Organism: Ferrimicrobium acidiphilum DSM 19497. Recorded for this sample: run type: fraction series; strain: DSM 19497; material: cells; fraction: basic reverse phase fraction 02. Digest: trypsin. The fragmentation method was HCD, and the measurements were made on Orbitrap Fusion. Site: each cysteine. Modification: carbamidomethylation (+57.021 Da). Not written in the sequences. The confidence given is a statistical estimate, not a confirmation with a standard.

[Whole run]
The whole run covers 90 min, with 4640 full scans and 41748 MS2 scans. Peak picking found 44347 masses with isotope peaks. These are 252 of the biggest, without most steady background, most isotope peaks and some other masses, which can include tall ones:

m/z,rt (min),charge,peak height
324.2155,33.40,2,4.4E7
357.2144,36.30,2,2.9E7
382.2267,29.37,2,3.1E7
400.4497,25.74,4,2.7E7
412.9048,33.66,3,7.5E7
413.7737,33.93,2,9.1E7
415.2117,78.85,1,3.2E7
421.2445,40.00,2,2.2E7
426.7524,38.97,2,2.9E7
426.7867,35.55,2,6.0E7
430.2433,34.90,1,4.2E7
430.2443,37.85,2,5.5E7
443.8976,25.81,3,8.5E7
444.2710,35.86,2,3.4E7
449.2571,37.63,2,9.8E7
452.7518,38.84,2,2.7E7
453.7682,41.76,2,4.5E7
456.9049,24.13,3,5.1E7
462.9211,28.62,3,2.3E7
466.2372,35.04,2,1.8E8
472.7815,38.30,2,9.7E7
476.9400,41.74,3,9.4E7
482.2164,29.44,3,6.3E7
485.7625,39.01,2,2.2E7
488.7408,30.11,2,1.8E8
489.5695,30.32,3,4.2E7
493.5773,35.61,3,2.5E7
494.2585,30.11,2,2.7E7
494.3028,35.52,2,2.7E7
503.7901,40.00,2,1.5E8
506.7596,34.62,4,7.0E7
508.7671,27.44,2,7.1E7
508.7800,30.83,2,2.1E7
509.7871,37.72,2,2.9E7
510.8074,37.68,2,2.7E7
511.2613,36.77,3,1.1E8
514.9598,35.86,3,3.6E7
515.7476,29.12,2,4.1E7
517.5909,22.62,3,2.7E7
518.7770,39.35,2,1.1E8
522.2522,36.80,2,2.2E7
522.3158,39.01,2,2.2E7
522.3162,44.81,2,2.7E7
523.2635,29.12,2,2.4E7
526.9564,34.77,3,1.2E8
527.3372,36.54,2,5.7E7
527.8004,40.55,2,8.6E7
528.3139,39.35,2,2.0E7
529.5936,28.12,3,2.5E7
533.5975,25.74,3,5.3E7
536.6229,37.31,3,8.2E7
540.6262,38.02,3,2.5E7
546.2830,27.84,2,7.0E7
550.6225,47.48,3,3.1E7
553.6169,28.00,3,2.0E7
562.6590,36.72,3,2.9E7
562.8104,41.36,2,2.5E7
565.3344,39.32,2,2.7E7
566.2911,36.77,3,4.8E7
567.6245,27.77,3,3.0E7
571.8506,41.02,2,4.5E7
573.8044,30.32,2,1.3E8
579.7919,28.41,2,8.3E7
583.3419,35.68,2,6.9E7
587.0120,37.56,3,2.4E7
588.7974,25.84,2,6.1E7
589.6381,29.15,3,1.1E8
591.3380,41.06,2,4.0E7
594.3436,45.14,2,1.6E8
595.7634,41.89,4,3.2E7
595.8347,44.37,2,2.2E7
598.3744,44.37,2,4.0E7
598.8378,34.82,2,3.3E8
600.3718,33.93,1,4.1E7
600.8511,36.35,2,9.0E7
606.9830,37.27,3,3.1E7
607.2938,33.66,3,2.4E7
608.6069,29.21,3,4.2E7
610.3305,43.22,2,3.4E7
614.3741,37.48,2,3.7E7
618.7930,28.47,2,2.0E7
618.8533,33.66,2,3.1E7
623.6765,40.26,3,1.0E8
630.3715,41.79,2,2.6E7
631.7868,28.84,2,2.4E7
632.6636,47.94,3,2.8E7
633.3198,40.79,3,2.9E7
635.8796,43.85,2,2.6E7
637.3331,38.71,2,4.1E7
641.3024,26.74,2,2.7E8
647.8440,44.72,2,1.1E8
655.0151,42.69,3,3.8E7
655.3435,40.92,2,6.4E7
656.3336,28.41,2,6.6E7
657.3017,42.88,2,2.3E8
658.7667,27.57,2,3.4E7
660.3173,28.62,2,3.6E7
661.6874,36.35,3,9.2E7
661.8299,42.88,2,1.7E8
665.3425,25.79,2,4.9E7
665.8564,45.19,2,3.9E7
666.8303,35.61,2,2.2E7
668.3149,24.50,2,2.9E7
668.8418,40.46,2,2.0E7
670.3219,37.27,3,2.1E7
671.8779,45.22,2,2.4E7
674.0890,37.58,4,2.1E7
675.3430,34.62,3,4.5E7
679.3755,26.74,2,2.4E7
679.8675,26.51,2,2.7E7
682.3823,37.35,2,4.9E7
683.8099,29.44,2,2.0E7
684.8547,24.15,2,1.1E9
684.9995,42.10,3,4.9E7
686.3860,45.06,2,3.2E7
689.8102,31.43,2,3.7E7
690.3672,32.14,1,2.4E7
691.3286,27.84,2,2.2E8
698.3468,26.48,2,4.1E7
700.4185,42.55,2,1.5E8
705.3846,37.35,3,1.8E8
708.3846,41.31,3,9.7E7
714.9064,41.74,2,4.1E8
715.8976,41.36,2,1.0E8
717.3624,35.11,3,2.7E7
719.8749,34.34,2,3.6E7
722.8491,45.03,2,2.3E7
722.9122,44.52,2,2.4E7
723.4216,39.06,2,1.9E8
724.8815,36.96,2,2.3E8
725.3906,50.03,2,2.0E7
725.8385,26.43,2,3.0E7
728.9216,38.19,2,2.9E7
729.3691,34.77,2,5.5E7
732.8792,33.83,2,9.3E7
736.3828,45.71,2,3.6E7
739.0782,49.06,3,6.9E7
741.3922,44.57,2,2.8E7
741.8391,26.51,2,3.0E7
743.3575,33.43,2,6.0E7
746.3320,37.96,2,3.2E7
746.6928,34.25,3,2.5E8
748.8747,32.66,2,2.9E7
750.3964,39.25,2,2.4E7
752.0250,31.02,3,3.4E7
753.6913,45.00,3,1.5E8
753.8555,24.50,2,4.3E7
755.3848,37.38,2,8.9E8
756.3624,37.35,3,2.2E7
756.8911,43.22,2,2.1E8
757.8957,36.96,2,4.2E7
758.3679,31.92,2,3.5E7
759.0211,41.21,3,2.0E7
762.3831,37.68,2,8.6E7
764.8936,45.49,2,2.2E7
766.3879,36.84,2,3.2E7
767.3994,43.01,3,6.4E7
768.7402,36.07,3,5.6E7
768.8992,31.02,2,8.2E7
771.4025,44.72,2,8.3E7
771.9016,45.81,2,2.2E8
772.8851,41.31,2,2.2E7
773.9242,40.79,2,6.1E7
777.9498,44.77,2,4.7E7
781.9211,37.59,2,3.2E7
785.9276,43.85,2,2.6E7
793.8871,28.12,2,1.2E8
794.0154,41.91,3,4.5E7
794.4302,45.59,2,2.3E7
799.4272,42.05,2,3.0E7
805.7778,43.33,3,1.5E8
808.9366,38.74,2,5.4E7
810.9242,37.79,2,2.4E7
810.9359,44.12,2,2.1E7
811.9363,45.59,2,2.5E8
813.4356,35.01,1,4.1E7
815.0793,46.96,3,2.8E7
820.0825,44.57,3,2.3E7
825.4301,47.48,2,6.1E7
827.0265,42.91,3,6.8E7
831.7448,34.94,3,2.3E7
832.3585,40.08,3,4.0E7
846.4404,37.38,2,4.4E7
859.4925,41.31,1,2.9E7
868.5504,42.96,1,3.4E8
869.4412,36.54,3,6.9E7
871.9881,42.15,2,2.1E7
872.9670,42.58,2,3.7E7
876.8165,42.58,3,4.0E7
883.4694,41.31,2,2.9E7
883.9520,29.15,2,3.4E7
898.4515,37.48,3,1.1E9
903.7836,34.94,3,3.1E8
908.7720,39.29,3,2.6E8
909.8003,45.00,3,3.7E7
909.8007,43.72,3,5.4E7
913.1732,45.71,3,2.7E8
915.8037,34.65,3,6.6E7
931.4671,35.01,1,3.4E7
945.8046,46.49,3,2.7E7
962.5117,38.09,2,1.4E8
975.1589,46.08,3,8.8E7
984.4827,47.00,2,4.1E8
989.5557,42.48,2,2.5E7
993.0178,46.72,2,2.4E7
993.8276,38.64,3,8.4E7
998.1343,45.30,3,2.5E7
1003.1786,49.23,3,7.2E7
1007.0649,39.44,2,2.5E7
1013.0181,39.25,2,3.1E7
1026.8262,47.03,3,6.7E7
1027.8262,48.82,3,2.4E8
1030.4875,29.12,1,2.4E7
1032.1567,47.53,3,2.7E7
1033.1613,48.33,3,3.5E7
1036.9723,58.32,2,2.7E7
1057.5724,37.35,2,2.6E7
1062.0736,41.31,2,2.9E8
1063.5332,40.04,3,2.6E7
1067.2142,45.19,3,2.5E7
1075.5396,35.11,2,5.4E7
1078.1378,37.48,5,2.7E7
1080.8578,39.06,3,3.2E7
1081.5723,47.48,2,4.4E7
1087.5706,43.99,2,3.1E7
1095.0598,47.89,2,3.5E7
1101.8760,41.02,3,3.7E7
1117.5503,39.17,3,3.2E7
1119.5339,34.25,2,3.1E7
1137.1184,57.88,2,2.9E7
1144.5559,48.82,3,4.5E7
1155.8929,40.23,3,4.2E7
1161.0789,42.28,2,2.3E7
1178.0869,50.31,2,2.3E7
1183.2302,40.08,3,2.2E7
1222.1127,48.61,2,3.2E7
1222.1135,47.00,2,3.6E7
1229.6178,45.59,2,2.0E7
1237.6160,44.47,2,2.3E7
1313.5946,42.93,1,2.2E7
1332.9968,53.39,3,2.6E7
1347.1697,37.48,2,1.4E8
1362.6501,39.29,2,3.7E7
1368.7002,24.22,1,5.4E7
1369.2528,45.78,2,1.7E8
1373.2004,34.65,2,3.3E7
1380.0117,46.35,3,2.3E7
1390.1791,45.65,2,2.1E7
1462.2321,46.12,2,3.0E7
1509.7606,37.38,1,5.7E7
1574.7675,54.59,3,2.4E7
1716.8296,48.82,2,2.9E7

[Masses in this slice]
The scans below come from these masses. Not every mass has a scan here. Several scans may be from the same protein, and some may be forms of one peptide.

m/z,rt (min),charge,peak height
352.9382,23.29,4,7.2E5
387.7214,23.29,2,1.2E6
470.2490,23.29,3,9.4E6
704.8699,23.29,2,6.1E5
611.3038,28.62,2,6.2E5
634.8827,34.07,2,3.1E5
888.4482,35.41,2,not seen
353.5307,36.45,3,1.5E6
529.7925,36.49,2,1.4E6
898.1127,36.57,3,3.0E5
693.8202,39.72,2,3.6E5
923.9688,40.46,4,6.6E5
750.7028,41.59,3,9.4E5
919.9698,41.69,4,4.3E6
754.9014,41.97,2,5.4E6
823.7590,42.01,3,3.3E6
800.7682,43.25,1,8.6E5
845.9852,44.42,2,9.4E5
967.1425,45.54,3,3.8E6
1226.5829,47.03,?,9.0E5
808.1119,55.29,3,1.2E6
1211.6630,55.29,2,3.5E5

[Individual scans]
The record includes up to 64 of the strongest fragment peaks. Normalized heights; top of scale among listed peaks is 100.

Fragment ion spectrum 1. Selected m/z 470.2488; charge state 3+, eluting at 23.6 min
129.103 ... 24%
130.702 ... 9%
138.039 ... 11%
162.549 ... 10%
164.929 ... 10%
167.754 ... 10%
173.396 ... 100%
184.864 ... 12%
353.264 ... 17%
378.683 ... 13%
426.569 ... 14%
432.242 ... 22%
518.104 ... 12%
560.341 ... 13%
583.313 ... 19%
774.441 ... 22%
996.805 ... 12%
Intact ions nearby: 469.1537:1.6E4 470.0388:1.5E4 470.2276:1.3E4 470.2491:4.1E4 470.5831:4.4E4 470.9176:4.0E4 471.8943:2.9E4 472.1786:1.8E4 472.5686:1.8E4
Ion assignments:
m/z 432.242: y4
m/z 560.341: y5
m/z 774.441: y7
m/z 583.313: y10^2
m/z 129.103: y1-H2O
Sequence: DKDYIVDKGEVK
Confidence: 0.90
From: Protein translocase subunit SecA (secA, A0A0D8FVV7)

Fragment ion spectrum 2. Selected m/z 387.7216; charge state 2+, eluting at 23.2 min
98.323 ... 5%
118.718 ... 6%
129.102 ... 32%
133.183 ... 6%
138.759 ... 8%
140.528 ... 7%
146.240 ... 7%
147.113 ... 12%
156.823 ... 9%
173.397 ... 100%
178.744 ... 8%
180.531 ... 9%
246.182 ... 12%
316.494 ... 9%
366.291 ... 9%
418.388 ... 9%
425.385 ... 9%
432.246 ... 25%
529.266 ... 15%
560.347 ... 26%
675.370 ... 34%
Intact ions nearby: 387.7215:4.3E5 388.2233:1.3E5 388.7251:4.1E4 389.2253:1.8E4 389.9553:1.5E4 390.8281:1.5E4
Ion assignments:
m/z 147.113: y1
m/z 246.182: y2
m/z 432.246: y4
m/z 560.347: y5
m/z 675.370: y6
m/z 529.266: b5
m/z 129.102: y1-H2O
Sequence: VDKGEVK
Confidence: 0.99
From: Protein translocase subunit SecA (secA, A0A0D8FVV7)

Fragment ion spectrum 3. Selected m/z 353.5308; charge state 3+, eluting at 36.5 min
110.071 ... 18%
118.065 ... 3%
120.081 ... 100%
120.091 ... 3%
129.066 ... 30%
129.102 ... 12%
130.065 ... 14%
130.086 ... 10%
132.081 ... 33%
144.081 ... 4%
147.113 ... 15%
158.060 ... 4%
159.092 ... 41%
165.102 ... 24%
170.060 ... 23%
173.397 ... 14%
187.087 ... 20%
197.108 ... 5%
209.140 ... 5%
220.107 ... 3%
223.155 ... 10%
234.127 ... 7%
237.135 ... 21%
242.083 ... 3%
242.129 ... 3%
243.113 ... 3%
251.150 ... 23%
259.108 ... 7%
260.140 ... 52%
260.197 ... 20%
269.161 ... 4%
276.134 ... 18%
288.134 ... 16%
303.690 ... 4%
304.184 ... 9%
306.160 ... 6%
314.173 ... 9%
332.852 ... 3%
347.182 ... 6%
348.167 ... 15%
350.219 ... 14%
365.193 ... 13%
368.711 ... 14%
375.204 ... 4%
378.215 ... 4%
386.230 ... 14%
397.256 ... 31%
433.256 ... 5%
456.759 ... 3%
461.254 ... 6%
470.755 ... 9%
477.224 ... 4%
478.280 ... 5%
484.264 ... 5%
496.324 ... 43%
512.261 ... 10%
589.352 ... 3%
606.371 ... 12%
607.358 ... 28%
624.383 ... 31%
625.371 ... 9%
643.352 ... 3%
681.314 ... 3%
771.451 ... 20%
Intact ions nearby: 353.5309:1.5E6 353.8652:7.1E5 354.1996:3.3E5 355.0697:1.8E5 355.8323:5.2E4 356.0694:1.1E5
Ion assignments:
m/z 147.113: y1
m/z 260.197: y2
m/z 397.256: y3
m/z 496.324: y4
m/z 624.383: y5
m/z 771.451: y6
m/z 386.230: y6^2
m/z 288.134: b2
m/z 129.102: y1-H2O
m/z 130.086: y1-NH3
m/z 607.358: y5-NH3
m/z 304.184: y5-NH3^2
m/z 470.755: y7-NH3^2
m/z 260.140: a2
m/z 209.140: internal VH-CO
m/z 223.155: internal HL-CO
m/z 237.135: internal VH
m/z 251.150: internal HL
m/z 276.134: internal FQ
m/z 350.219: internal VHL
m/z 365.193: internal QVH
m/z 375.204: internal FQV
m/z 478.280: internal QVHL
m/z 512.261: internal FQVH
m/z 110.071: Imm-H
m/z 120.081: Imm-F
m/z 159.092: Imm-W
Sequence: TWFQVHLK
Confidence: 0.99
From: Ycf48-like protein (hcf1363, A0A0D8FRF0)

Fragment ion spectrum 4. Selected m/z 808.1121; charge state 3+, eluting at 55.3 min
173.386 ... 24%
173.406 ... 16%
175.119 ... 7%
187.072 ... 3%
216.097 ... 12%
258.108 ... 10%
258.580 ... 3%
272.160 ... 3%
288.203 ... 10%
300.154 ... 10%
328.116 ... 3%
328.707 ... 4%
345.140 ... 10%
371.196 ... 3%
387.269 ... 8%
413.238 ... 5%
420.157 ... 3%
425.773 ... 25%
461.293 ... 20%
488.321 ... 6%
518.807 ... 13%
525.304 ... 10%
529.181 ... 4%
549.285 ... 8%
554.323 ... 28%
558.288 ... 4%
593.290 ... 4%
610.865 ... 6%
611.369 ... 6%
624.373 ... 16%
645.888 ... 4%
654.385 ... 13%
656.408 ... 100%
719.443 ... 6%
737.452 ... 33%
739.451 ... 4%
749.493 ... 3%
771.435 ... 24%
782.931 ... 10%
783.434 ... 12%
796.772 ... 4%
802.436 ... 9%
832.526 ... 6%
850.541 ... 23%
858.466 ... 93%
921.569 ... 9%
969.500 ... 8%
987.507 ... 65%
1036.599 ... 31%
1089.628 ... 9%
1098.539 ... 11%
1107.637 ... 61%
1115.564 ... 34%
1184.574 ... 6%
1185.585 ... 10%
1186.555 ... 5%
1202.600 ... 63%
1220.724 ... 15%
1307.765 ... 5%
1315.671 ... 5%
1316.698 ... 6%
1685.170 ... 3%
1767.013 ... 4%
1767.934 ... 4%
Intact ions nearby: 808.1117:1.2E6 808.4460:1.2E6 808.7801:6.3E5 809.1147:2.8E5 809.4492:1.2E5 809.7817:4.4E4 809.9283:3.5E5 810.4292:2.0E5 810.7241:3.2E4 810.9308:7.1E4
Ion assignments:
m/z 175.119: y1
m/z 288.203: y2
m/z 387.269: y3
m/z 488.321: y4
m/z 656.408: y6
m/z 328.707: y6^2
m/z 771.435: y7
m/z 858.466: y8
m/z 987.507: y9
m/z 1115.564: y10
m/z 558.288: y10^2
m/z 1202.600: y11
m/z 1315.671: y12
m/z 525.304: b6
m/z 624.373: b7
m/z 737.452: b8
m/z 850.541: b9
m/z 921.569: b10
m/z 1036.599: b11
m/z 1107.637: b12
m/z 1220.724: b13
m/z 1307.765: b14
m/z 969.500: y9-H2O
m/z 1098.539: y10-NH3
m/z 549.285: y10-H2O^2
m/z 1184.574: y11-H2O
m/z 1185.585: y11-NH3
m/z 593.290: y11-NH3^2
m/z 719.443: b8-H2O
m/z 832.526: b9-H2O
m/z 1089.628: b12-H2O
m/z 802.436: prec-NH3^3
m/z 187.072: internal AD
m/z 216.097: internal SQ
m/z 258.108: internal QE
m/z 272.160: internal ALS
m/z 300.154: internal LAD
m/z 345.140: internal SQE
m/z 413.238: internal LLAD
Sequence: TPVGGIVLLADALSQESDPATVLR
Confidence: 0.85
Lower-ranked matches: PTVGGIVLLADALSQESDPATVLR (prob. 0.10)
From: Sensor-like histidine kinase SenX3 (senX3, A0A0D8FR34)

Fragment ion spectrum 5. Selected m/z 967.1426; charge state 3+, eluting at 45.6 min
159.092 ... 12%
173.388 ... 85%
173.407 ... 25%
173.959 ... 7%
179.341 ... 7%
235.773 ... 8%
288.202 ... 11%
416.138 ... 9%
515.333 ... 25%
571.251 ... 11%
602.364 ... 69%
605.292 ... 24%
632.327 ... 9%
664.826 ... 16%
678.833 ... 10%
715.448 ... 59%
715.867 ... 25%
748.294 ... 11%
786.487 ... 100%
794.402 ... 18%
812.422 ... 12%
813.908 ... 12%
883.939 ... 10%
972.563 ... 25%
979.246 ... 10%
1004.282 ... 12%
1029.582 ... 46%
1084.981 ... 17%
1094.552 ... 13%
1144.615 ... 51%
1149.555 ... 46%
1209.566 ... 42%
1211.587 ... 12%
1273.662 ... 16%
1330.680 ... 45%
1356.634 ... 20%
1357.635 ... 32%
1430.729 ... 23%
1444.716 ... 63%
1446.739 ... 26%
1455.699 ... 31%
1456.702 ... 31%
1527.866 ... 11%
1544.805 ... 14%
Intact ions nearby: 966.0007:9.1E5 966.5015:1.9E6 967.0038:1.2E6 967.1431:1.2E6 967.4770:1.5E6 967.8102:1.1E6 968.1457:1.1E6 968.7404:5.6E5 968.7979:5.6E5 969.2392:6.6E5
Ion assignments:
m/z 288.202: y2
m/z 515.333: y5
m/z 602.364: y6
m/z 715.448: y7
m/z 786.487: y8
m/z 972.563: y9
m/z 1029.582: y10
m/z 1144.615: y11
m/z 1273.662: y12
m/z 1330.680: y13
m/z 1444.716: y14
m/z 794.402: b7
m/z 1094.552: b10
m/z 1209.566: b11
m/z 605.292: b11^2
m/z 1356.634: b12
m/z 678.833: b12^2
m/z 1455.699: b13
m/z 159.092: Imm-W
m/z 1357.635: b12+i
m/z 1456.702: b13+i
Sequence: WSNIHGVSNVDFVNGEDGWALSGGLLR
Confidence: 0.99
From: Ycf48-like protein (hcf1363, A0A0D8FRF0)

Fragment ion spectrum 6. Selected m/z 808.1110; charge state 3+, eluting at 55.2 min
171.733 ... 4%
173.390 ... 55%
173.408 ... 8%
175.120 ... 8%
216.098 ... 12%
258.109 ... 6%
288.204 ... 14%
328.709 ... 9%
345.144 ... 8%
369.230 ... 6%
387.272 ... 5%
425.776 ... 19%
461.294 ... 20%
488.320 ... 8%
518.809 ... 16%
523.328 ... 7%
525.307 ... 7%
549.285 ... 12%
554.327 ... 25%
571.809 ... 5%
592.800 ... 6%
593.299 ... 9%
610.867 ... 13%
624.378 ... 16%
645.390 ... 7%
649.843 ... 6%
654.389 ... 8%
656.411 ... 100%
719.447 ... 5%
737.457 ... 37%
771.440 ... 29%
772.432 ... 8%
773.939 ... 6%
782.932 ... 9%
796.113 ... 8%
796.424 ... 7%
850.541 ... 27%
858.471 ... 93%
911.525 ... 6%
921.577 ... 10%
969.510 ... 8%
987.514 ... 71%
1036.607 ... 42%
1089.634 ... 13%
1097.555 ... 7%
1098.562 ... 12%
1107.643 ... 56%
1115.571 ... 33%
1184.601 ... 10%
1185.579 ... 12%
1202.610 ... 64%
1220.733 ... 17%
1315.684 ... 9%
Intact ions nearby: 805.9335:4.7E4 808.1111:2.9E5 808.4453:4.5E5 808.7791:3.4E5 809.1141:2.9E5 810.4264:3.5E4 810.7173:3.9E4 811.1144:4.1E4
Same precursor as scan 4 and at about the same time. The peaks in common include scan 4's y6, y6^2, y7, y8, y9, y10, y11 and y12.
Ion assignments:
m/z 175.120: y1
m/z 288.204: y2
m/z 387.272: y3
m/z 488.320: y4
m/z 656.411: y6
m/z 328.709: y6^2
m/z 771.440: y7
m/z 858.471: y8
m/z 987.514: y9
m/z 1115.571: y10
m/z 1202.610: y11
m/z 1315.684: y12
m/z 525.307: b6
m/z 624.378: b7
m/z 737.457: b8
m/z 850.541: b9
m/z 921.577: b10
m/z 1036.607: b11
m/z 1107.643: b12
m/z 1220.733: b13
m/z 969.510: y9-H2O
m/z 1097.555: y10-H2O
m/z 549.285: y10-H2O^2
m/z 1184.601: y11-H2O
m/z 1185.579: y11-NH3
m/z 592.800: y11-H2O^2
m/z 593.299: y11-NH3^2
m/z 719.447: b8-H2O
m/z 1089.634: b12-H2O
m/z 216.098: internal SQ
m/z 258.109: internal QE
m/z 345.144: internal SQE
m/z 523.328: internal PVGGIV
Sequence: TPVGGIVLLADALSQESDPATVLR
Confidence: 0.85
Lower-ranked matches: PTVGGIVLLADALSQESDPATVLR (prob. 0.15)
From: Sensor-like histidine kinase SenX3 (senX3, A0A0D8FR34)

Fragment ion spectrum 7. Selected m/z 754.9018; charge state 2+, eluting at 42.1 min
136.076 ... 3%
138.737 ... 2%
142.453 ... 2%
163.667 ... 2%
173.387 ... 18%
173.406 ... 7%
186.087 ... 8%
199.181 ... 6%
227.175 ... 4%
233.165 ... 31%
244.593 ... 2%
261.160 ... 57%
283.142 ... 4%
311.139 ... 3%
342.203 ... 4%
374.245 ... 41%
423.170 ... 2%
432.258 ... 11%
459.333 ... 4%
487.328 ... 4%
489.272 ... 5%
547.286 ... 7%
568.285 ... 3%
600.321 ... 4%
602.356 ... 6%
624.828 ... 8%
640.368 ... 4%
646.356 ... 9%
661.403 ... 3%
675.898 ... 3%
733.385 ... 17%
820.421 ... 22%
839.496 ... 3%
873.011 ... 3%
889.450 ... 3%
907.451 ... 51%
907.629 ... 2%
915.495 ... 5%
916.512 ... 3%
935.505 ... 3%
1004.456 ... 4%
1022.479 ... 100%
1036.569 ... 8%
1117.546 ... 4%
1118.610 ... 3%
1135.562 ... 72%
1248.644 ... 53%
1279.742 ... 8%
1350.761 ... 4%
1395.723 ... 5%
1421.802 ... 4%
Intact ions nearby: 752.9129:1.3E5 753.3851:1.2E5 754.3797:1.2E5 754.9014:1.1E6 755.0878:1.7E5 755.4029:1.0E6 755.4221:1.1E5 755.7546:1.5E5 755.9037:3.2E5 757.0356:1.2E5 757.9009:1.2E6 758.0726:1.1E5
Ion assignments:
m/z 432.258: y4
m/z 547.286: y5
m/z 646.356: y6
m/z 733.385: y7
m/z 820.421: y8
m/z 907.451: y9
m/z 1022.479: y10
m/z 1135.562: y11
m/z 568.285: y11^2
m/z 1248.644: y12
m/z 624.828: y12^2
m/z 1395.723: y13
m/z 261.160: b2
m/z 374.245: b3
m/z 487.328: b4
m/z 602.356: b5
m/z 889.450: y9-H2O
m/z 1117.546: y11-H2O
m/z 233.165: a2
m/z 459.333: a4
m/z 199.181: internal LL-CO
m/z 227.175: internal LL
m/z 342.203: internal LLD
m/z 489.272: internal FLLD
Sequence: IFLLDSSSVDSGLR
Confidence: 0.99
From: Glycerol-3-phosphate responsive antiterminator (FEAC_21430, A0A0D8FV75)

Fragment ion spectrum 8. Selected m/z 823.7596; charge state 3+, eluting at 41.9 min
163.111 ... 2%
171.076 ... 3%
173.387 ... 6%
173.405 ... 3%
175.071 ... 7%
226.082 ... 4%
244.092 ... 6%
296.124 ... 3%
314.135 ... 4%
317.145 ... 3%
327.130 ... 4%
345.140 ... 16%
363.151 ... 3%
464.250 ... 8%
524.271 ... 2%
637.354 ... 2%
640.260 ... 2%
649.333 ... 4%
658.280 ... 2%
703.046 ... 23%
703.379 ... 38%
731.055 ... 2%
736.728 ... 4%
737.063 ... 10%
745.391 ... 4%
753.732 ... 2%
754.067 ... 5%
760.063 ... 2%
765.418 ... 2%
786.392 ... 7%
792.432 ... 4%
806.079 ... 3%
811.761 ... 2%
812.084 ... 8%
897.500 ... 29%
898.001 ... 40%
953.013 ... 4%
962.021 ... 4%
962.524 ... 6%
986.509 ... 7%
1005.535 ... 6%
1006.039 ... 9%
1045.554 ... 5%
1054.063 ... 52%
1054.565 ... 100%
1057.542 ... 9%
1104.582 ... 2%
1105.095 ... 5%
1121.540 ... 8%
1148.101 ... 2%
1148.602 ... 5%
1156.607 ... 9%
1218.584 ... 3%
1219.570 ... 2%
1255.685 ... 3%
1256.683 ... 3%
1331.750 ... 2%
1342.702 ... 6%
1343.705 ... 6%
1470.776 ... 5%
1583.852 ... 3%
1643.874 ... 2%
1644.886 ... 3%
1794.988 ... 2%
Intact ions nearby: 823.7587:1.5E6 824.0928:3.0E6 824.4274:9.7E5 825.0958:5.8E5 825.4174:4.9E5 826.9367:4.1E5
Ion assignments:
m/z 464.250: y4
m/z 649.333: y6
m/z 786.392: y7
m/z 986.509: y9
m/z 1057.542: y10
m/z 1156.607: y11
m/z 1255.685: y12
m/z 1342.702: y13
m/z 1470.776: y14
m/z 1583.852: y15
m/z 792.432: y15^2
m/z 897.500: y17^2
m/z 962.021: y18^2
m/z 1005.535: y19^2
m/z 1054.063: y20^2
m/z 1104.582: y21^2
m/z 736.728: y21^3
m/z 1148.101: y22^2
m/z 175.071: b2
m/z 363.151: b4
m/z 953.013: y18-H2O^2
m/z 1045.554: y20-NH3^2
m/z 244.092: b3-H2O
m/z 345.140: b4-H2O
m/z 296.124: internal PSQ(+0.98)-H2O
m/z 314.135: internal PSQ(+0.98)
m/z 524.271: internal PSQ(+0.98)PI
m/z 637.354: internal PSQ(+0.98)PII
m/z 898.001: y17^2+i
m/z 962.524: y18^2+i
m/z 1006.039: y19^2+i
m/z 1054.565: y20^2+i
m/z 1148.602: y22^2+i
m/z 1256.683: y12+i
m/z 1343.705: y13+i
Sequence: SSSTPSQ(+0.98)PIIQSVVASIHGQPYGK
Confidence: 0.95
From: Ycf48-like protein (hcf1363, A0A0D8FRF0)

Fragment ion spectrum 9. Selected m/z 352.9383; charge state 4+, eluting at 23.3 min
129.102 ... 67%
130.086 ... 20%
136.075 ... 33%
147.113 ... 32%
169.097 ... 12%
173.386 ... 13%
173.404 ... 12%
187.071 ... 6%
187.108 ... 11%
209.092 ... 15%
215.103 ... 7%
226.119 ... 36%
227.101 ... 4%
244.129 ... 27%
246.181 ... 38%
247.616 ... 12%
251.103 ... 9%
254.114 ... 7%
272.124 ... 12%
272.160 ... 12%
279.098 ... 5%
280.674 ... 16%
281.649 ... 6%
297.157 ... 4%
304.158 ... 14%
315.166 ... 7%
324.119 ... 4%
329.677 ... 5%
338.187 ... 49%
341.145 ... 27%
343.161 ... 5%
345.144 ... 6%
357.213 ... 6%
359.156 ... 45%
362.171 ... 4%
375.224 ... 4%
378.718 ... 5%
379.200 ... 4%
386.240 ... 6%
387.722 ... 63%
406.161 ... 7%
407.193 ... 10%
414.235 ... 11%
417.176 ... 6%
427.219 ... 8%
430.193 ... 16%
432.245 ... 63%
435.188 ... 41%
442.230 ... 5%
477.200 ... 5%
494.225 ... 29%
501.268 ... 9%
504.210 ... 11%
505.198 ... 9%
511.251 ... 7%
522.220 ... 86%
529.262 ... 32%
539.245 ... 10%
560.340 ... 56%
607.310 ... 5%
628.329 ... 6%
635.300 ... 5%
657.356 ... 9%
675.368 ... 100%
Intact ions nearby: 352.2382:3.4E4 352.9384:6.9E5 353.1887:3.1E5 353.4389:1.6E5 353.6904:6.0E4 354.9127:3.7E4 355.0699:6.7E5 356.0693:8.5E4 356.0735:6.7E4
Against scan 2, this peptide measures about 634.30 Da heavier. The two peak together, so the shorter may have broken off the longer in the ion source. Shared peaks include scan 2's y1, y2, y4, y5 and y6.
Ion assignments:
m/z 147.113: y1
m/z 246.181: y2
m/z 375.224: y3
m/z 432.245: y4
m/z 560.340: y5
m/z 280.674: y5^2
m/z 675.368: y6
m/z 338.187: y6^2
m/z 387.722: y7^2
m/z 244.129: b2
m/z 359.156: b3
m/z 522.220: b4
m/z 635.300: b5
m/z 129.102: y1-H2O
m/z 130.086: y1-NH3
m/z 357.213: y3-H2O
m/z 414.235: y4-H2O
m/z 272.160: y5-NH3^2
m/z 657.356: y6-H2O
m/z 329.677: y6-NH3^2
m/z 378.718: y7-H2O^2
m/z 226.119: b2-H2O
m/z 227.101: b2-NH3
m/z 341.145: b3-H2O
m/z 504.210: b4-H2O
m/z 505.198: b4-NH3
m/z 494.225: a4
m/z 607.310: a5
m/z 187.071: internal GE
m/z 187.108: internal VD-CO
m/z 215.103: internal VD
m/z 251.103: internal DY-CO
m/z 279.098: internal DY
m/z 297.157: internal KGE-H2O
m/z 315.166: internal KGE
m/z 407.193: internal KDY
m/z 430.193: internal DKGE
m/z 136.075: Imm-Y
Sequence: DKDYIVDKGEVK
Confidence: 0.99
From: Protein translocase subunit SecA (secA, A0A0D8FVV7)

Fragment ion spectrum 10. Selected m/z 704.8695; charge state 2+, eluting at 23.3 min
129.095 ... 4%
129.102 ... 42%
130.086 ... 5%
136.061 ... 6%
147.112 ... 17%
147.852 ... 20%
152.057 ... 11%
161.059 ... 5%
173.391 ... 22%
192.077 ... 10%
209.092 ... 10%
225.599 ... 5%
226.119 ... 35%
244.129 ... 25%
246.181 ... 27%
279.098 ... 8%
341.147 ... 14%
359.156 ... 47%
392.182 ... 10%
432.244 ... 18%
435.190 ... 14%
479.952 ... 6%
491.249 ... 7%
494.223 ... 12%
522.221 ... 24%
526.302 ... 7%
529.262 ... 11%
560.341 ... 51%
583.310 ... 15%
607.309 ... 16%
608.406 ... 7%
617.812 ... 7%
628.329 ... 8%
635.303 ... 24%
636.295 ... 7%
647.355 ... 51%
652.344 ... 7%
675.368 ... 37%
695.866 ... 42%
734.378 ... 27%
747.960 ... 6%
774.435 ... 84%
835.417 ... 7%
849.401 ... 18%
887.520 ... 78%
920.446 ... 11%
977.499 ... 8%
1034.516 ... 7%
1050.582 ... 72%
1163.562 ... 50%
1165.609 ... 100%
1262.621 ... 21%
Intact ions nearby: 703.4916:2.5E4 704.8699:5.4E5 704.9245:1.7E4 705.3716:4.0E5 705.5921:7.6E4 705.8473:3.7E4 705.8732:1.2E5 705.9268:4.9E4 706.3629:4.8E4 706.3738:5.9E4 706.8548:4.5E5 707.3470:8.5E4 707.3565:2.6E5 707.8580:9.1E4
The same neutral mass as scan 1, at another charge and at about the same time. Recurring here: that scan's y4, y5, y7 and y10^2.
Ion assignments:
m/z 147.112: y1
m/z 246.181: y2
m/z 432.244: y4
m/z 560.341: y5
m/z 675.368: y6
m/z 774.435: y7
m/z 887.520: y8
m/z 1050.582: y9
m/z 1165.609: y10
m/z 583.310: y10^2
m/z 647.355: y11^2
m/z 244.129: b2
m/z 359.156: b3
m/z 522.221: b4
m/z 635.303: b5
m/z 734.378: b6
m/z 849.401: b7
m/z 977.499: b8
m/z 1034.516: b9
m/z 1163.562: b10
m/z 1262.621: b11
m/z 129.102: y1-H2O
m/z 130.086: y1-NH3
m/z 226.119: b2-H2O
m/z 341.147: b3-H2O
m/z 494.223: a4
m/z 607.309: a5
m/z 695.866: prec-H2O^2
m/z 279.098: internal DY
m/z 392.182: internal DYI
m/z 491.249: internal DYIV
Sequence: DKDYIVDKGEVK
Confidence: 0.99
From: Protein translocase subunit SecA (secA, A0A0D8FVV7)

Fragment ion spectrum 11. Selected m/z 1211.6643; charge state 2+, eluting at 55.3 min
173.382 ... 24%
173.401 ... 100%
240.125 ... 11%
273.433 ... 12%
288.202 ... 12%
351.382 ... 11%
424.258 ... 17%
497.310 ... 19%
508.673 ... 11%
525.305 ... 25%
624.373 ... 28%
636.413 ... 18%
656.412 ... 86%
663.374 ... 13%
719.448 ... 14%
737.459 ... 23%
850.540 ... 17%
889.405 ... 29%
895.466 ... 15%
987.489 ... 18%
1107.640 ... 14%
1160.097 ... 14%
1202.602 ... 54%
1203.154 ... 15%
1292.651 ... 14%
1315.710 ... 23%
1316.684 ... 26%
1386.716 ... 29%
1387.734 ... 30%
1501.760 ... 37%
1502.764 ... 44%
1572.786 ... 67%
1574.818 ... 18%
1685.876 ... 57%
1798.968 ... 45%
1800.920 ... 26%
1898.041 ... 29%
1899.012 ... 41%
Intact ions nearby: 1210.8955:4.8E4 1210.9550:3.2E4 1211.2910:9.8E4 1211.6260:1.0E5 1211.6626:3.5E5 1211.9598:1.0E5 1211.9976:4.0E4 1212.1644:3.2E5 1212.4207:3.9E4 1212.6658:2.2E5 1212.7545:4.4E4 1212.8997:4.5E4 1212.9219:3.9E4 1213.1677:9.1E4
Same neutral mass as scan 4, in a different charge state and at about the same time. Shared peaks include that scan's b6, b7, b8, b9, b12, y2, y6 and y11.
Ion assignments:
m/z 288.202: y2
m/z 656.412: y6
m/z 1202.602: y11
m/z 1315.710: y12
m/z 1386.716: y13
m/z 1501.760: y14
m/z 1572.786: y15
m/z 1685.876: y16
m/z 1798.968: y17
m/z 1898.041: y18
m/z 525.305: b6
m/z 624.373: b7
m/z 737.459: b8
m/z 850.540: b9
m/z 1107.640: b12
m/z 719.448: b8-H2O
m/z 497.310: a6
m/z 1203.154: prec-NH3^2
m/z 424.258: internal PVGGI
m/z 1502.764: y14+i
Sequence: TPVGGIVLLADALSQESDPATVLR
Confidence: 0.90
From: Sensor-like histidine kinase SenX3 (senX3, A0A0D8FR34)

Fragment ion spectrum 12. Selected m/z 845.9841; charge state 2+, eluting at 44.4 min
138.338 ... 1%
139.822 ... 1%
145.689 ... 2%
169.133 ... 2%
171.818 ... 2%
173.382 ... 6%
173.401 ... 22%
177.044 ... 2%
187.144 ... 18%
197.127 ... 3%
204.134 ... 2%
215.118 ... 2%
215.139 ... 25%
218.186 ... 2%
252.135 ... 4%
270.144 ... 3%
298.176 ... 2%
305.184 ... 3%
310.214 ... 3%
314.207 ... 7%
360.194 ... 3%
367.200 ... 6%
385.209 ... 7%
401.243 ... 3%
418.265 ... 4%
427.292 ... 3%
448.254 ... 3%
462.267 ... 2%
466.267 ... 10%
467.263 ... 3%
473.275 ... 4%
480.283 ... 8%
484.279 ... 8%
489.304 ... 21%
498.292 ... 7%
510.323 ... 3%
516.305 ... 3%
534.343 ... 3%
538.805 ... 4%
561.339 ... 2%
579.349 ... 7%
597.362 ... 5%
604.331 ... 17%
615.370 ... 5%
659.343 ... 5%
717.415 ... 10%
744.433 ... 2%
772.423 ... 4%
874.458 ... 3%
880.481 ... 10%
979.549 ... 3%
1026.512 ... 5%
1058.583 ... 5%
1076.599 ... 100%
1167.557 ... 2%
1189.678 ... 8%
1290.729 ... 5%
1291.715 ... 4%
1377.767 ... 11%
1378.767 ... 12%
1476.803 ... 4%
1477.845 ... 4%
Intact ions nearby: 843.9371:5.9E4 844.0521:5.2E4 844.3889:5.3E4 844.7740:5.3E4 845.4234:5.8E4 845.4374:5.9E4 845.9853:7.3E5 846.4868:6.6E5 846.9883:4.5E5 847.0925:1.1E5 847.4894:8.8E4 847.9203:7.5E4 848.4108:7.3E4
Ion assignments:
m/z 204.134: y2
m/z 305.184: y3
m/z 418.265: y4
m/z 489.304: y5
m/z 604.331: y6
m/z 717.415: y7
m/z 880.481: y8
m/z 979.549: y9
m/z 1076.599: y10
m/z 538.805: y10^2
m/z 1189.678: y11
m/z 1290.729: y12
m/z 1377.767: y13
m/z 215.139: b2
m/z 314.207: b3
m/z 401.243: b4
m/z 615.370: b6
m/z 1058.583: y10-H2O
m/z 197.127: b2-H2O
m/z 484.279: b5-H2O
m/z 597.362: b6-H2O
m/z 187.144: a2
m/z 310.214: internal LPV
m/z 360.194: internal PVY
m/z 473.275: internal LPVY
m/z 659.343: internal PVYLN(+0.98)A
m/z 1378.767: y13+i
Sequence: TLVSTLPVYLN(+0.98)ALTGK
Confidence: 0.99
From: Protein translocase subunit SecA (secA, A0A0D8FVV7)

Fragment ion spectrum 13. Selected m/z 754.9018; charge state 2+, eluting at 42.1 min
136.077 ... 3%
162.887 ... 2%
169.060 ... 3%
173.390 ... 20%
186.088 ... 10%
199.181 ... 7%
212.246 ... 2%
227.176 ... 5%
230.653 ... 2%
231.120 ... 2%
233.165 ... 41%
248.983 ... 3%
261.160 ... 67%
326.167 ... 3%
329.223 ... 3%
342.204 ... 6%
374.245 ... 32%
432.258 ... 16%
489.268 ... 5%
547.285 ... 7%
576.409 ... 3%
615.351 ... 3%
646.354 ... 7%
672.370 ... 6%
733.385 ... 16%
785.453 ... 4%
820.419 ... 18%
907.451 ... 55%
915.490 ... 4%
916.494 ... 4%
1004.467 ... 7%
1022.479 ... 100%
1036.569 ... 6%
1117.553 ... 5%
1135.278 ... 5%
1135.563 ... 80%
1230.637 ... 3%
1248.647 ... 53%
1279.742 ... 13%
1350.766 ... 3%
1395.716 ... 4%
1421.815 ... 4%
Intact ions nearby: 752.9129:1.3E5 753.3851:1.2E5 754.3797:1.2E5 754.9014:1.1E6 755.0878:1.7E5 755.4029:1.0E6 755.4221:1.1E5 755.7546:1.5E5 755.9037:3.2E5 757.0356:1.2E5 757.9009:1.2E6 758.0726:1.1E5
Same precursor as scan 7 and at about the same time. Recurring here: scan 7's y6, y7, y8, y9, y10, y11, y12 and y13.
Ion assignments:
m/z 432.258: y4
m/z 547.285: y5
m/z 646.354: y6
m/z 733.385: y7
m/z 820.419: y8
m/z 907.451: y9
m/z 1022.479: y10
m/z 1135.563: y11
m/z 1248.647: y12
m/z 1395.716: y13
m/z 261.160: b2
m/z 374.245: b3
m/z 1004.467: y10-H2O
m/z 1117.553: y11-H2O
m/z 1230.637: y12-H2O
m/z 233.165: a2
m/z 199.181: internal LL-CO
m/z 227.176: internal LL
m/z 342.204: internal LLD
Sequence: IFLLDSSSVDSGLR
Confidence: 0.99
From: Glycerol-3-phosphate responsive antiterminator (FEAC_21430, A0A0D8FV75)

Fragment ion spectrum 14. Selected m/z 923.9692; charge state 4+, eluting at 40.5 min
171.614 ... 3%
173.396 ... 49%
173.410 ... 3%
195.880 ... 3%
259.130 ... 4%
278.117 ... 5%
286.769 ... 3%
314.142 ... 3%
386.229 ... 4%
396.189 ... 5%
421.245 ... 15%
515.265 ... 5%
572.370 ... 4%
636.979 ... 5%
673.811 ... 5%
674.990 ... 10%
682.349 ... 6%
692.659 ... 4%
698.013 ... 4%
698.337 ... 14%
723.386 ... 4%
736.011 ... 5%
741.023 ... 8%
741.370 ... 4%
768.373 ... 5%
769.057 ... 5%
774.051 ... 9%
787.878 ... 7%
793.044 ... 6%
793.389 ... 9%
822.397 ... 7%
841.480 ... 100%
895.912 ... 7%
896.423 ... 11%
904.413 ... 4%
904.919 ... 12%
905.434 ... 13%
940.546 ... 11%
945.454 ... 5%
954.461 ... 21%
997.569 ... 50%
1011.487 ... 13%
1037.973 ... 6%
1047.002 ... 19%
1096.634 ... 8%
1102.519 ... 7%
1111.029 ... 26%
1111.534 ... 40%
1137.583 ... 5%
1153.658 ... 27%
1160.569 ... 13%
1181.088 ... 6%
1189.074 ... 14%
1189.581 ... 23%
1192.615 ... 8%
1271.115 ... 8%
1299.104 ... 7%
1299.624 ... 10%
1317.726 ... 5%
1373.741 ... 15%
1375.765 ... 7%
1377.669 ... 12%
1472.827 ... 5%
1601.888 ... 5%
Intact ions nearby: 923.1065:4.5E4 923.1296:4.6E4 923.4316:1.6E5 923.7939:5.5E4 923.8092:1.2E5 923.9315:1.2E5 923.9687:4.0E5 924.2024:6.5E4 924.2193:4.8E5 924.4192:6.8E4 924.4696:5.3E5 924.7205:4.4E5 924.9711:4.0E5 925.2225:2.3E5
Ion assignments:
m/z 572.370: y6
m/z 841.480: y9
m/z 421.245: y9^2
m/z 940.546: y10
m/z 997.569: y11
m/z 1096.634: y12
m/z 1153.658: y13
m/z 1373.741: y15
m/z 1472.827: y16
m/z 787.878: b14^2
m/z 904.919: b16^2
m/z 954.461: b17^2
m/z 1011.487: b18^2
m/z 1047.002: b19^2
m/z 698.337: b19^3
m/z 1111.029: b20^2
m/z 741.023: b20^3
m/z 1160.569: b21^2
m/z 774.051: b21^3
m/z 1189.074: b22^2
m/z 793.044: b22^3
m/z 1299.104: b24^2
m/z 1111.534: b10-CH4SO
m/z 822.397: b15-H2O^2
m/z 895.912: b16-H2O^2
m/z 896.423: b16-NH3^2
m/z 945.454: b17-H2O^2
m/z 1102.519: b20-NH3^2
m/z 1189.581: b22^2+i
Sequence: EVYPM(+15.99)AHPHPVNSVSFVNAQVGYGVGVPGDAGALLK
Confidence: 0.90
From: Ycf48-like protein (hcf1363, A0A0D8FRF0)

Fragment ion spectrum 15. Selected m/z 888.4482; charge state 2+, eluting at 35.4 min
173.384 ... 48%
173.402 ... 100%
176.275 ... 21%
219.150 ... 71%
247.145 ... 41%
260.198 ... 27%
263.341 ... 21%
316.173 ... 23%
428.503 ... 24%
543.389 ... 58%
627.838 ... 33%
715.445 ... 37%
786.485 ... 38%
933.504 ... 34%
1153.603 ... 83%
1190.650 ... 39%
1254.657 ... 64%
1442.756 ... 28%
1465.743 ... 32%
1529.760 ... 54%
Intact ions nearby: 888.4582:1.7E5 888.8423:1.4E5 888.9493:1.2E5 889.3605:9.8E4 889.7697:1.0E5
Ion assignments:
m/z 260.198: y2
m/z 543.389: y5
m/z 715.445: y7
m/z 786.485: y8
m/z 933.504: y9
m/z 1153.603: y11
m/z 1254.657: y12
m/z 627.838: y12^2
m/z 1529.760: y15
m/z 247.145: b2
m/z 1190.650: y12-CH4SO
m/z 316.173: b3-H2O
m/z 219.150: a2
Sequence: FVSSTTGYM(+15.99)AGN(+0.98)GIILK
Confidence: 0.98
From: Ycf48-like protein (hcf1363, A0A0D8FRF0)

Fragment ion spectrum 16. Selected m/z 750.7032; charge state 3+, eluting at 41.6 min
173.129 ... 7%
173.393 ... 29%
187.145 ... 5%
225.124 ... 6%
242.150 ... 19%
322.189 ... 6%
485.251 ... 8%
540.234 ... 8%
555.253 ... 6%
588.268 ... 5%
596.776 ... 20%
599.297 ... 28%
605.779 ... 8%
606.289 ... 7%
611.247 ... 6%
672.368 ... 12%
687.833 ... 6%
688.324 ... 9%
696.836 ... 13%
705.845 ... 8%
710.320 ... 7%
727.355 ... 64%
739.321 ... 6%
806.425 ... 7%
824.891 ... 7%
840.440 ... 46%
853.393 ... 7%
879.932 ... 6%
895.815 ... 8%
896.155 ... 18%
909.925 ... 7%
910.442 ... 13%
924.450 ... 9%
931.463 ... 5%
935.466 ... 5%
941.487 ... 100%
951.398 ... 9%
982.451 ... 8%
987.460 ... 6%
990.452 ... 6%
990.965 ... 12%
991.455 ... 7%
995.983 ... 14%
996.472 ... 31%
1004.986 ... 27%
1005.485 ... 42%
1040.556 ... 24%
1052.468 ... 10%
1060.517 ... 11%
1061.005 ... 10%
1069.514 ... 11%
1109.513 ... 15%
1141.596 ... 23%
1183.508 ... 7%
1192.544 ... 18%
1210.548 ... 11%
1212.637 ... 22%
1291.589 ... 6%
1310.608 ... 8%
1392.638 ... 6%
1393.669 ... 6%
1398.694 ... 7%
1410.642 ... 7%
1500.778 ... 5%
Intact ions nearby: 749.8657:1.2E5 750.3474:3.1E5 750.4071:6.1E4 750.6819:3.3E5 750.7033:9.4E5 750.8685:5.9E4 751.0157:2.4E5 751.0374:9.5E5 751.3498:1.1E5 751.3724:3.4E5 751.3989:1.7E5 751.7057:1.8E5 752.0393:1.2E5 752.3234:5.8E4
Ion assignments:
m/z 322.189: y2
m/z 485.251: y3
m/z 599.297: y4
m/z 727.355: y5
m/z 840.440: y6
m/z 941.487: y7
m/z 1040.556: y8
m/z 1141.596: y9
m/z 1212.637: y10
m/z 1004.986: y16^2
m/z 242.150: b2
m/z 1109.513: b9
m/z 555.253: b9^2
m/z 1210.548: b10
m/z 605.779: b10^2
m/z 705.845: b12^2
m/z 710.320: y5-NH3
m/z 924.450: y7-NH3
m/z 931.463: y15-H2O^2
m/z 995.983: y16-H2O^2
m/z 996.472: y16-NH3^2
m/z 225.124: b2-NH3
m/z 1192.544: b10-H2O
m/z 596.776: b10-H2O^2
m/z 1291.589: b11-H2O
m/z 1392.638: b12-H2O
m/z 696.836: b12-H2O^2
m/z 1005.485: y16^2+i
Sequence: IQEENHTWATVTLQNYFR
Confidence: 0.99
From: Protein translocase subunit SecA (secA, A0A0D8FVV7)

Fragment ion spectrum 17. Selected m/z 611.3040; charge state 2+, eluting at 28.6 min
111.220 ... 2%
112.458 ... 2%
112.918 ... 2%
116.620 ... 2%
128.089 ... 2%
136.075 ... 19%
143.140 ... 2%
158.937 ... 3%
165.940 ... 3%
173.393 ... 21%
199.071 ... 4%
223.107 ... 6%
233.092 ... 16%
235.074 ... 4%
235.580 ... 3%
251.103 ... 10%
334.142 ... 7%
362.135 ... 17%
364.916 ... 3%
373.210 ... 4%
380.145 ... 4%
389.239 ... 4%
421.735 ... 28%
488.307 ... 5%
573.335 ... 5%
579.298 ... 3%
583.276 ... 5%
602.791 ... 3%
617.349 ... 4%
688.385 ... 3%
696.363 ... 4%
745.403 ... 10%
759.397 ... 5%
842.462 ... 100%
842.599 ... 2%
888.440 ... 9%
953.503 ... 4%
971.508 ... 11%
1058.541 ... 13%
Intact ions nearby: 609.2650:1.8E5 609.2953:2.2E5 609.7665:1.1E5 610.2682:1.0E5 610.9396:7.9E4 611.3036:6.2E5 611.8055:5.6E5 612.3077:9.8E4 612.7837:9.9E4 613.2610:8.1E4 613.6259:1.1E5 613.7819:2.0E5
Ion assignments:
m/z 389.239: y3
m/z 488.307: y4
m/z 617.349: y5
m/z 688.385: y6
m/z 745.403: y7
m/z 373.210: y7^2
m/z 842.462: y8
m/z 421.735: y8^2
m/z 971.508: y9
m/z 1058.541: y10
m/z 251.103: b2
m/z 380.145: b3
m/z 953.503: y9-H2O
m/z 233.092: b2-H2O
m/z 362.135: b3-H2O
m/z 223.107: a2
m/z 602.791: prec-NH3^2
m/z 583.276: internal PGAEVQ(+0.98)
m/z 136.075: Imm-Y
Sequence: YSEPGAEVQ(+0.98)LK
Confidence: 0.95
From: Sensor-like histidine kinase SenX3 (senX3, A0A0D8FR34)

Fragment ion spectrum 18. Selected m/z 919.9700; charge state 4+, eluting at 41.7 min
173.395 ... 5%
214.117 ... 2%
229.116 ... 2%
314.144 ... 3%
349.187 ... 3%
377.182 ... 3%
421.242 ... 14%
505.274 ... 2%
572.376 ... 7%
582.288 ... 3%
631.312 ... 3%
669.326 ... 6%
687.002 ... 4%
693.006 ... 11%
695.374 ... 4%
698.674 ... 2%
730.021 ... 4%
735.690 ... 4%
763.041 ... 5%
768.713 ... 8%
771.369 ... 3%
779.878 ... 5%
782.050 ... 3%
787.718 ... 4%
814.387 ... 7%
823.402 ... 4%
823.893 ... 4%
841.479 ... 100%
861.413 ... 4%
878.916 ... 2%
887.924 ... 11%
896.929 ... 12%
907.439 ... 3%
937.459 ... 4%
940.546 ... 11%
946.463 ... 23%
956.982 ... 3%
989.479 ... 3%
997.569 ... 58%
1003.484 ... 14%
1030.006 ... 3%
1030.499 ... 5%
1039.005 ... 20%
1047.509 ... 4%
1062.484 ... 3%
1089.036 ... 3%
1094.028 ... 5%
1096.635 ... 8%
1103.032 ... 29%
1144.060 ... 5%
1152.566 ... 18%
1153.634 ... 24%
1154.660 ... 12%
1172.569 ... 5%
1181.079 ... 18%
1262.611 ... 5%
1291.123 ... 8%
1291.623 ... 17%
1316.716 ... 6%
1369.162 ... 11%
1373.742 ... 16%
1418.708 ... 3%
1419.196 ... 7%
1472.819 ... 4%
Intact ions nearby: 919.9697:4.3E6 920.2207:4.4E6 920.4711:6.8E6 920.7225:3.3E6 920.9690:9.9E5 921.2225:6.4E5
Against scan 14, this peptide measures about 16.00 Da lighter. Recurring here: scan 14's y6, y9, y9^2, y10, y11, y12, y15 and y16. Shifted by that mass, divided by the ion's charge: that scan's b14^2 to 779.878, b16^2 to 896.929, b17^2 to 946.463, b18^2 to 1003.484, b19^2 to 1039.005.
Ion assignments:
m/z 572.376: y6
m/z 841.479: y9
m/z 421.242: y9^2
m/z 940.546: y10
m/z 997.569: y11
m/z 1096.635: y12
m/z 1316.716: y14
m/z 1373.742: y15
m/z 1472.819: y16
m/z 229.116: b2
m/z 1062.484: b9
m/z 779.878: b14^2
m/z 823.402: b15^2
m/z 896.929: b16^2
m/z 946.463: b17^2
m/z 631.312: b17^3
m/z 1003.484: b18^2
m/z 669.326: b18^3
m/z 1039.005: b19^2
m/z 693.006: b19^3
m/z 1103.032: b20^2
m/z 735.690: b20^3
m/z 1152.566: b21^2
m/z 768.713: b21^3
m/z 1181.079: b22^2
m/z 787.718: b22^3
m/z 1262.611: b23^2
m/z 1291.123: b24^2
m/z 1369.162: b26^2
m/z 1418.708: b27^2
m/z 771.369: b14-NH3^2
m/z 814.387: b15-H2O^2
m/z 887.924: b16-H2O^2
m/z 937.459: b17-H2O^2
m/z 1030.006: b19-H2O^2
m/z 1030.499: b19-NH3^2
m/z 1094.028: b20-H2O^2
m/z 1144.060: b21-NH3^2
m/z 1172.569: b22-NH3^2
m/z 214.117: internal VN
m/z 314.144: internal NAQ
m/z 377.182: internal VGYG
m/z 1291.623: b24^2+i
Sequence: EVYPMAHPHPVNSVSFVNAQVGYGVGVPGDAGALLK
Confidence: 0.90
From: Ycf48-like protein (hcf1363, A0A0D8FRF0)

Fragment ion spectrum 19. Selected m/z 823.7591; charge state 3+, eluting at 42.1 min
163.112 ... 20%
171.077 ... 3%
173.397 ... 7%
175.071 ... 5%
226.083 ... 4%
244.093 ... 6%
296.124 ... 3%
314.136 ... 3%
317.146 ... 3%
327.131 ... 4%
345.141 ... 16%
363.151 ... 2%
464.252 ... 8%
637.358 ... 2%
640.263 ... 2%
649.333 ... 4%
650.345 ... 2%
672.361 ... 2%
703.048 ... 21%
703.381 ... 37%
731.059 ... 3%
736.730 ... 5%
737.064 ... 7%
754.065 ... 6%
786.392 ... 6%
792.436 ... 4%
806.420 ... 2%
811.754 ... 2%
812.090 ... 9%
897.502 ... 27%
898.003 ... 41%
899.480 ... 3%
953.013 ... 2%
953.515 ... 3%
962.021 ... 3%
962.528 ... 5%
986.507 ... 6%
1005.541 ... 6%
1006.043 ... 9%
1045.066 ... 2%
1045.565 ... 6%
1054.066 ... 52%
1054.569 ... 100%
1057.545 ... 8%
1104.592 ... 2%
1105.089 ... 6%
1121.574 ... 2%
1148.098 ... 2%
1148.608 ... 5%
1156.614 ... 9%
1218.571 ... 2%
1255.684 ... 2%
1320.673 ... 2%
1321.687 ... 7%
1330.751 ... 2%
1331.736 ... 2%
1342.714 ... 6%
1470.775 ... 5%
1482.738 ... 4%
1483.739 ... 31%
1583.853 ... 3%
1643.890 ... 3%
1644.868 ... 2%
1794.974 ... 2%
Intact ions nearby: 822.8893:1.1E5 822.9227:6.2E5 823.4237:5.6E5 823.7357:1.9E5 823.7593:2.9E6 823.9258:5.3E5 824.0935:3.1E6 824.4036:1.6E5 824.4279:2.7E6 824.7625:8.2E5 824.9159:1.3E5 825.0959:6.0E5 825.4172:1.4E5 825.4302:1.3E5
The same precursor as scan 8 and at about the same time. Shared peaks include that scan's y15^2, y17^2, y18^2, y19^2, y20^2, y21^2, y21^3 and y22^2.
Ion assignments:
m/z 464.252: y4
m/z 649.333: y6
m/z 786.392: y7
m/z 899.480: y8
m/z 986.507: y9
m/z 1057.545: y10
m/z 1156.614: y11
m/z 1255.684: y12
m/z 1342.714: y13
m/z 1470.775: y14
m/z 1583.853: y15
m/z 792.436: y15^2
m/z 897.502: y17^2
m/z 962.021: y18^2
m/z 1005.541: y19^2
m/z 1054.066: y20^2
m/z 1104.592: y21^2
m/z 736.730: y21^3
m/z 1148.098: y22^2
m/z 175.071: b2
m/z 363.151: b4
m/z 953.013: y18-H2O^2
m/z 953.515: y18-NH3^2
m/z 1045.066: y20-H2O^2
m/z 244.093: b3-H2O
m/z 345.141: b4-H2O
m/z 296.124: internal PSQ(+0.98)-H2O
m/z 314.136: internal PSQ(+0.98)
m/z 637.358: internal PSQ(+0.98)PII
m/z 737.064: y21^3+i
m/z 898.003: y17^2+i
m/z 962.528: y18^2+i
m/z 1006.043: y19^2+i
m/z 1054.569: y20^2+i
m/z 1148.608: y22^2+i
Sequence: SSSTPSQ(+0.98)PIIQSVVASIHGQPYGK
Confidence: 0.90
From: Ycf48-like protein (hcf1363, A0A0D8FRF0)

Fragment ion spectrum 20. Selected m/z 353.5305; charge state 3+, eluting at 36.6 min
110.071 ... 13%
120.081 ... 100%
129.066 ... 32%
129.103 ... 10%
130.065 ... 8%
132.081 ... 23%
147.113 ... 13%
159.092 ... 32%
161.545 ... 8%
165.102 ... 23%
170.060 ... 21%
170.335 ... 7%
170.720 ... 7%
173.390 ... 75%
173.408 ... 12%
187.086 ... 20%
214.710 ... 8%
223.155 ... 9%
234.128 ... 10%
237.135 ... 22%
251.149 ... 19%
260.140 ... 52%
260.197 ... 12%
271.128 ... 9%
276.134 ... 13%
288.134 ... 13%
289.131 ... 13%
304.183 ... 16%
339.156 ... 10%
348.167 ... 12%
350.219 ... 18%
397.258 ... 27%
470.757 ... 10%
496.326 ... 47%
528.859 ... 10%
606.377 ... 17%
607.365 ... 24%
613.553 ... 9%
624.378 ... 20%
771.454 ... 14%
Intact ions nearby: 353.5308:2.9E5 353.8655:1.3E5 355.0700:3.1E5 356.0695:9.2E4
The same precursor as scan 3 and at about the same time. Recurring here: that scan's b2, y1, y2, y3, y4, y5 and y6.
Ion assignments:
m/z 147.113: y1
m/z 260.197: y2
m/z 397.258: y3
m/z 496.326: y4
m/z 624.378: y5
m/z 771.454: y6
m/z 288.134: b2
m/z 129.103: y1-H2O
m/z 607.365: y5-NH3
m/z 304.183: y5-NH3^2
m/z 470.757: y7-NH3^2
m/z 260.140: a2
m/z 223.155: internal HL-CO
m/z 237.135: internal VH
m/z 251.149: internal HL
m/z 276.134: internal FQ
m/z 350.219: internal VHL
m/z 110.071: Imm-H
m/z 120.081: Imm-F
m/z 159.092: Imm-W
Sequence: TWFQVHLK
Confidence: 0.99
From: Ycf48-like protein (hcf1363, A0A0D8FRF0)

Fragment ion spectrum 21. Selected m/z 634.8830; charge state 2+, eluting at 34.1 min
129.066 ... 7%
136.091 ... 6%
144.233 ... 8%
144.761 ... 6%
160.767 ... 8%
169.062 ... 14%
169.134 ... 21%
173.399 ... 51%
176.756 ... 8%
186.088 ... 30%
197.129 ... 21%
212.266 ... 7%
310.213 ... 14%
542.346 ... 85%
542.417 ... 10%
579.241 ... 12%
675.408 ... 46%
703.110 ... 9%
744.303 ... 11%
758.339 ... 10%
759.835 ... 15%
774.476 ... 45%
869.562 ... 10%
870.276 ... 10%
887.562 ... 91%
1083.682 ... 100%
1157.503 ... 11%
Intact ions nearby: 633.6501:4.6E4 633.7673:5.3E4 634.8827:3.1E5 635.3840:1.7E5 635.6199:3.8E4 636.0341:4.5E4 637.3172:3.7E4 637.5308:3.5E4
Ion assignments:
m/z 675.408: y7
m/z 774.476: y8
m/z 887.562: y9
m/z 1083.682: y11
m/z 542.346: y11^2
m/z 186.088: b2
m/z 169.062: b2-NH3
m/z 169.134: internal PV-CO
m/z 197.129: internal PV
m/z 310.213: internal PVL
Sequence: GQPVLVGTISVAK
Confidence: 0.90
From: Protein translocase subunit SecA (secA, A0A0D8FVV7)

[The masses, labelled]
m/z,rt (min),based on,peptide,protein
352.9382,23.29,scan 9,DKDYIVDKGEVK,secA
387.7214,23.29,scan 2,VDKGEVK,secA
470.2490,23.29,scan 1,DKDYIVDKGEVK,secA
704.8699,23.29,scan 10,DKDYIVDKGEVK,secA
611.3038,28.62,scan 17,YSEPGAEVQ(+0.98)LK,senX3
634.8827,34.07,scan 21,GQPVLVGTISVAK,secA
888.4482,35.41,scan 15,FVSSTTGYM(+15.99)AGN(+0.98)GIILK,Ycf48-like protein (A0A0D8FRF0)
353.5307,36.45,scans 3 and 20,TWFQVHLK,Ycf48-like protein (A0A0D8FRF0)
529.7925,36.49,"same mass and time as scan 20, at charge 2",TWFQVHLK,Ycf48-like protein (A0A0D8FRF0)
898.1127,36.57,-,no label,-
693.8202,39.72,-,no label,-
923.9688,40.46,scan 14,EVYPM(+15.99)AHPHPVNSVSFVNAQVGYGVGVPGDAGALLK,Ycf48-like protein (A0A0D8FRF0)
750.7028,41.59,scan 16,IQEENHTWATVTLQNYFR,secA
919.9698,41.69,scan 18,EVYPMAHPHPVNSVSFVNAQVGYGVGVPGDAGALLK,Ycf48-like protein (A0A0D8FRF0)
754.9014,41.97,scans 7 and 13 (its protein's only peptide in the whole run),IFLLDSSSVDSGLR,Glycerol-3-phosphate responsive antiterminator (A0A0D8FV75) (rests on one peptide)
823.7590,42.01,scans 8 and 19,SSSTPSQ(+0.98)PIIQSVVASIHGQPYGK,Ycf48-like protein (A0A0D8FRF0)
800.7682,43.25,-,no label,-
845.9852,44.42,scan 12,TLVSTLPVYLN(+0.98)ALTGK,secA
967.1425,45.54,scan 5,WSNIHGVSNVDFVNGEDGWALSGGLLR,Ycf48-like protein (A0A0D8FRF0)
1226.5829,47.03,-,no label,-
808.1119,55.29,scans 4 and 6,TPVGGIVLLADALSQESDPATVLR,senX3
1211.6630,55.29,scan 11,TPVGGIVLLADALSQESDPATVLR,senX3

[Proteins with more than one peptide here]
- Scans 1, 2, 9, 10, 12, 16 and 21: 5 peptides of Protein translocase subunit SecA (secA, A0A0D8FVV7). These scans cover residues 107-122, 304-315, 346-363 and 430-442 of its 912 residues.
- Scans 3, 5, 8, 14, 15, 18, 19 and 20: 5 peptides of Ycf48-like protein (hcf1363, A0A0D8FRF0). These scans cover residues 49-72, 79-95, 405-440, 536-543 and 617-643 of its 659 residues.
- Scans 4, 6, 11 and 17: 2 peptides of Sensor-like histidine kinase SenX3 (senX3, A0A0D8FR34). These scans cover residues 131-154 and 246-256 of its 340 residues.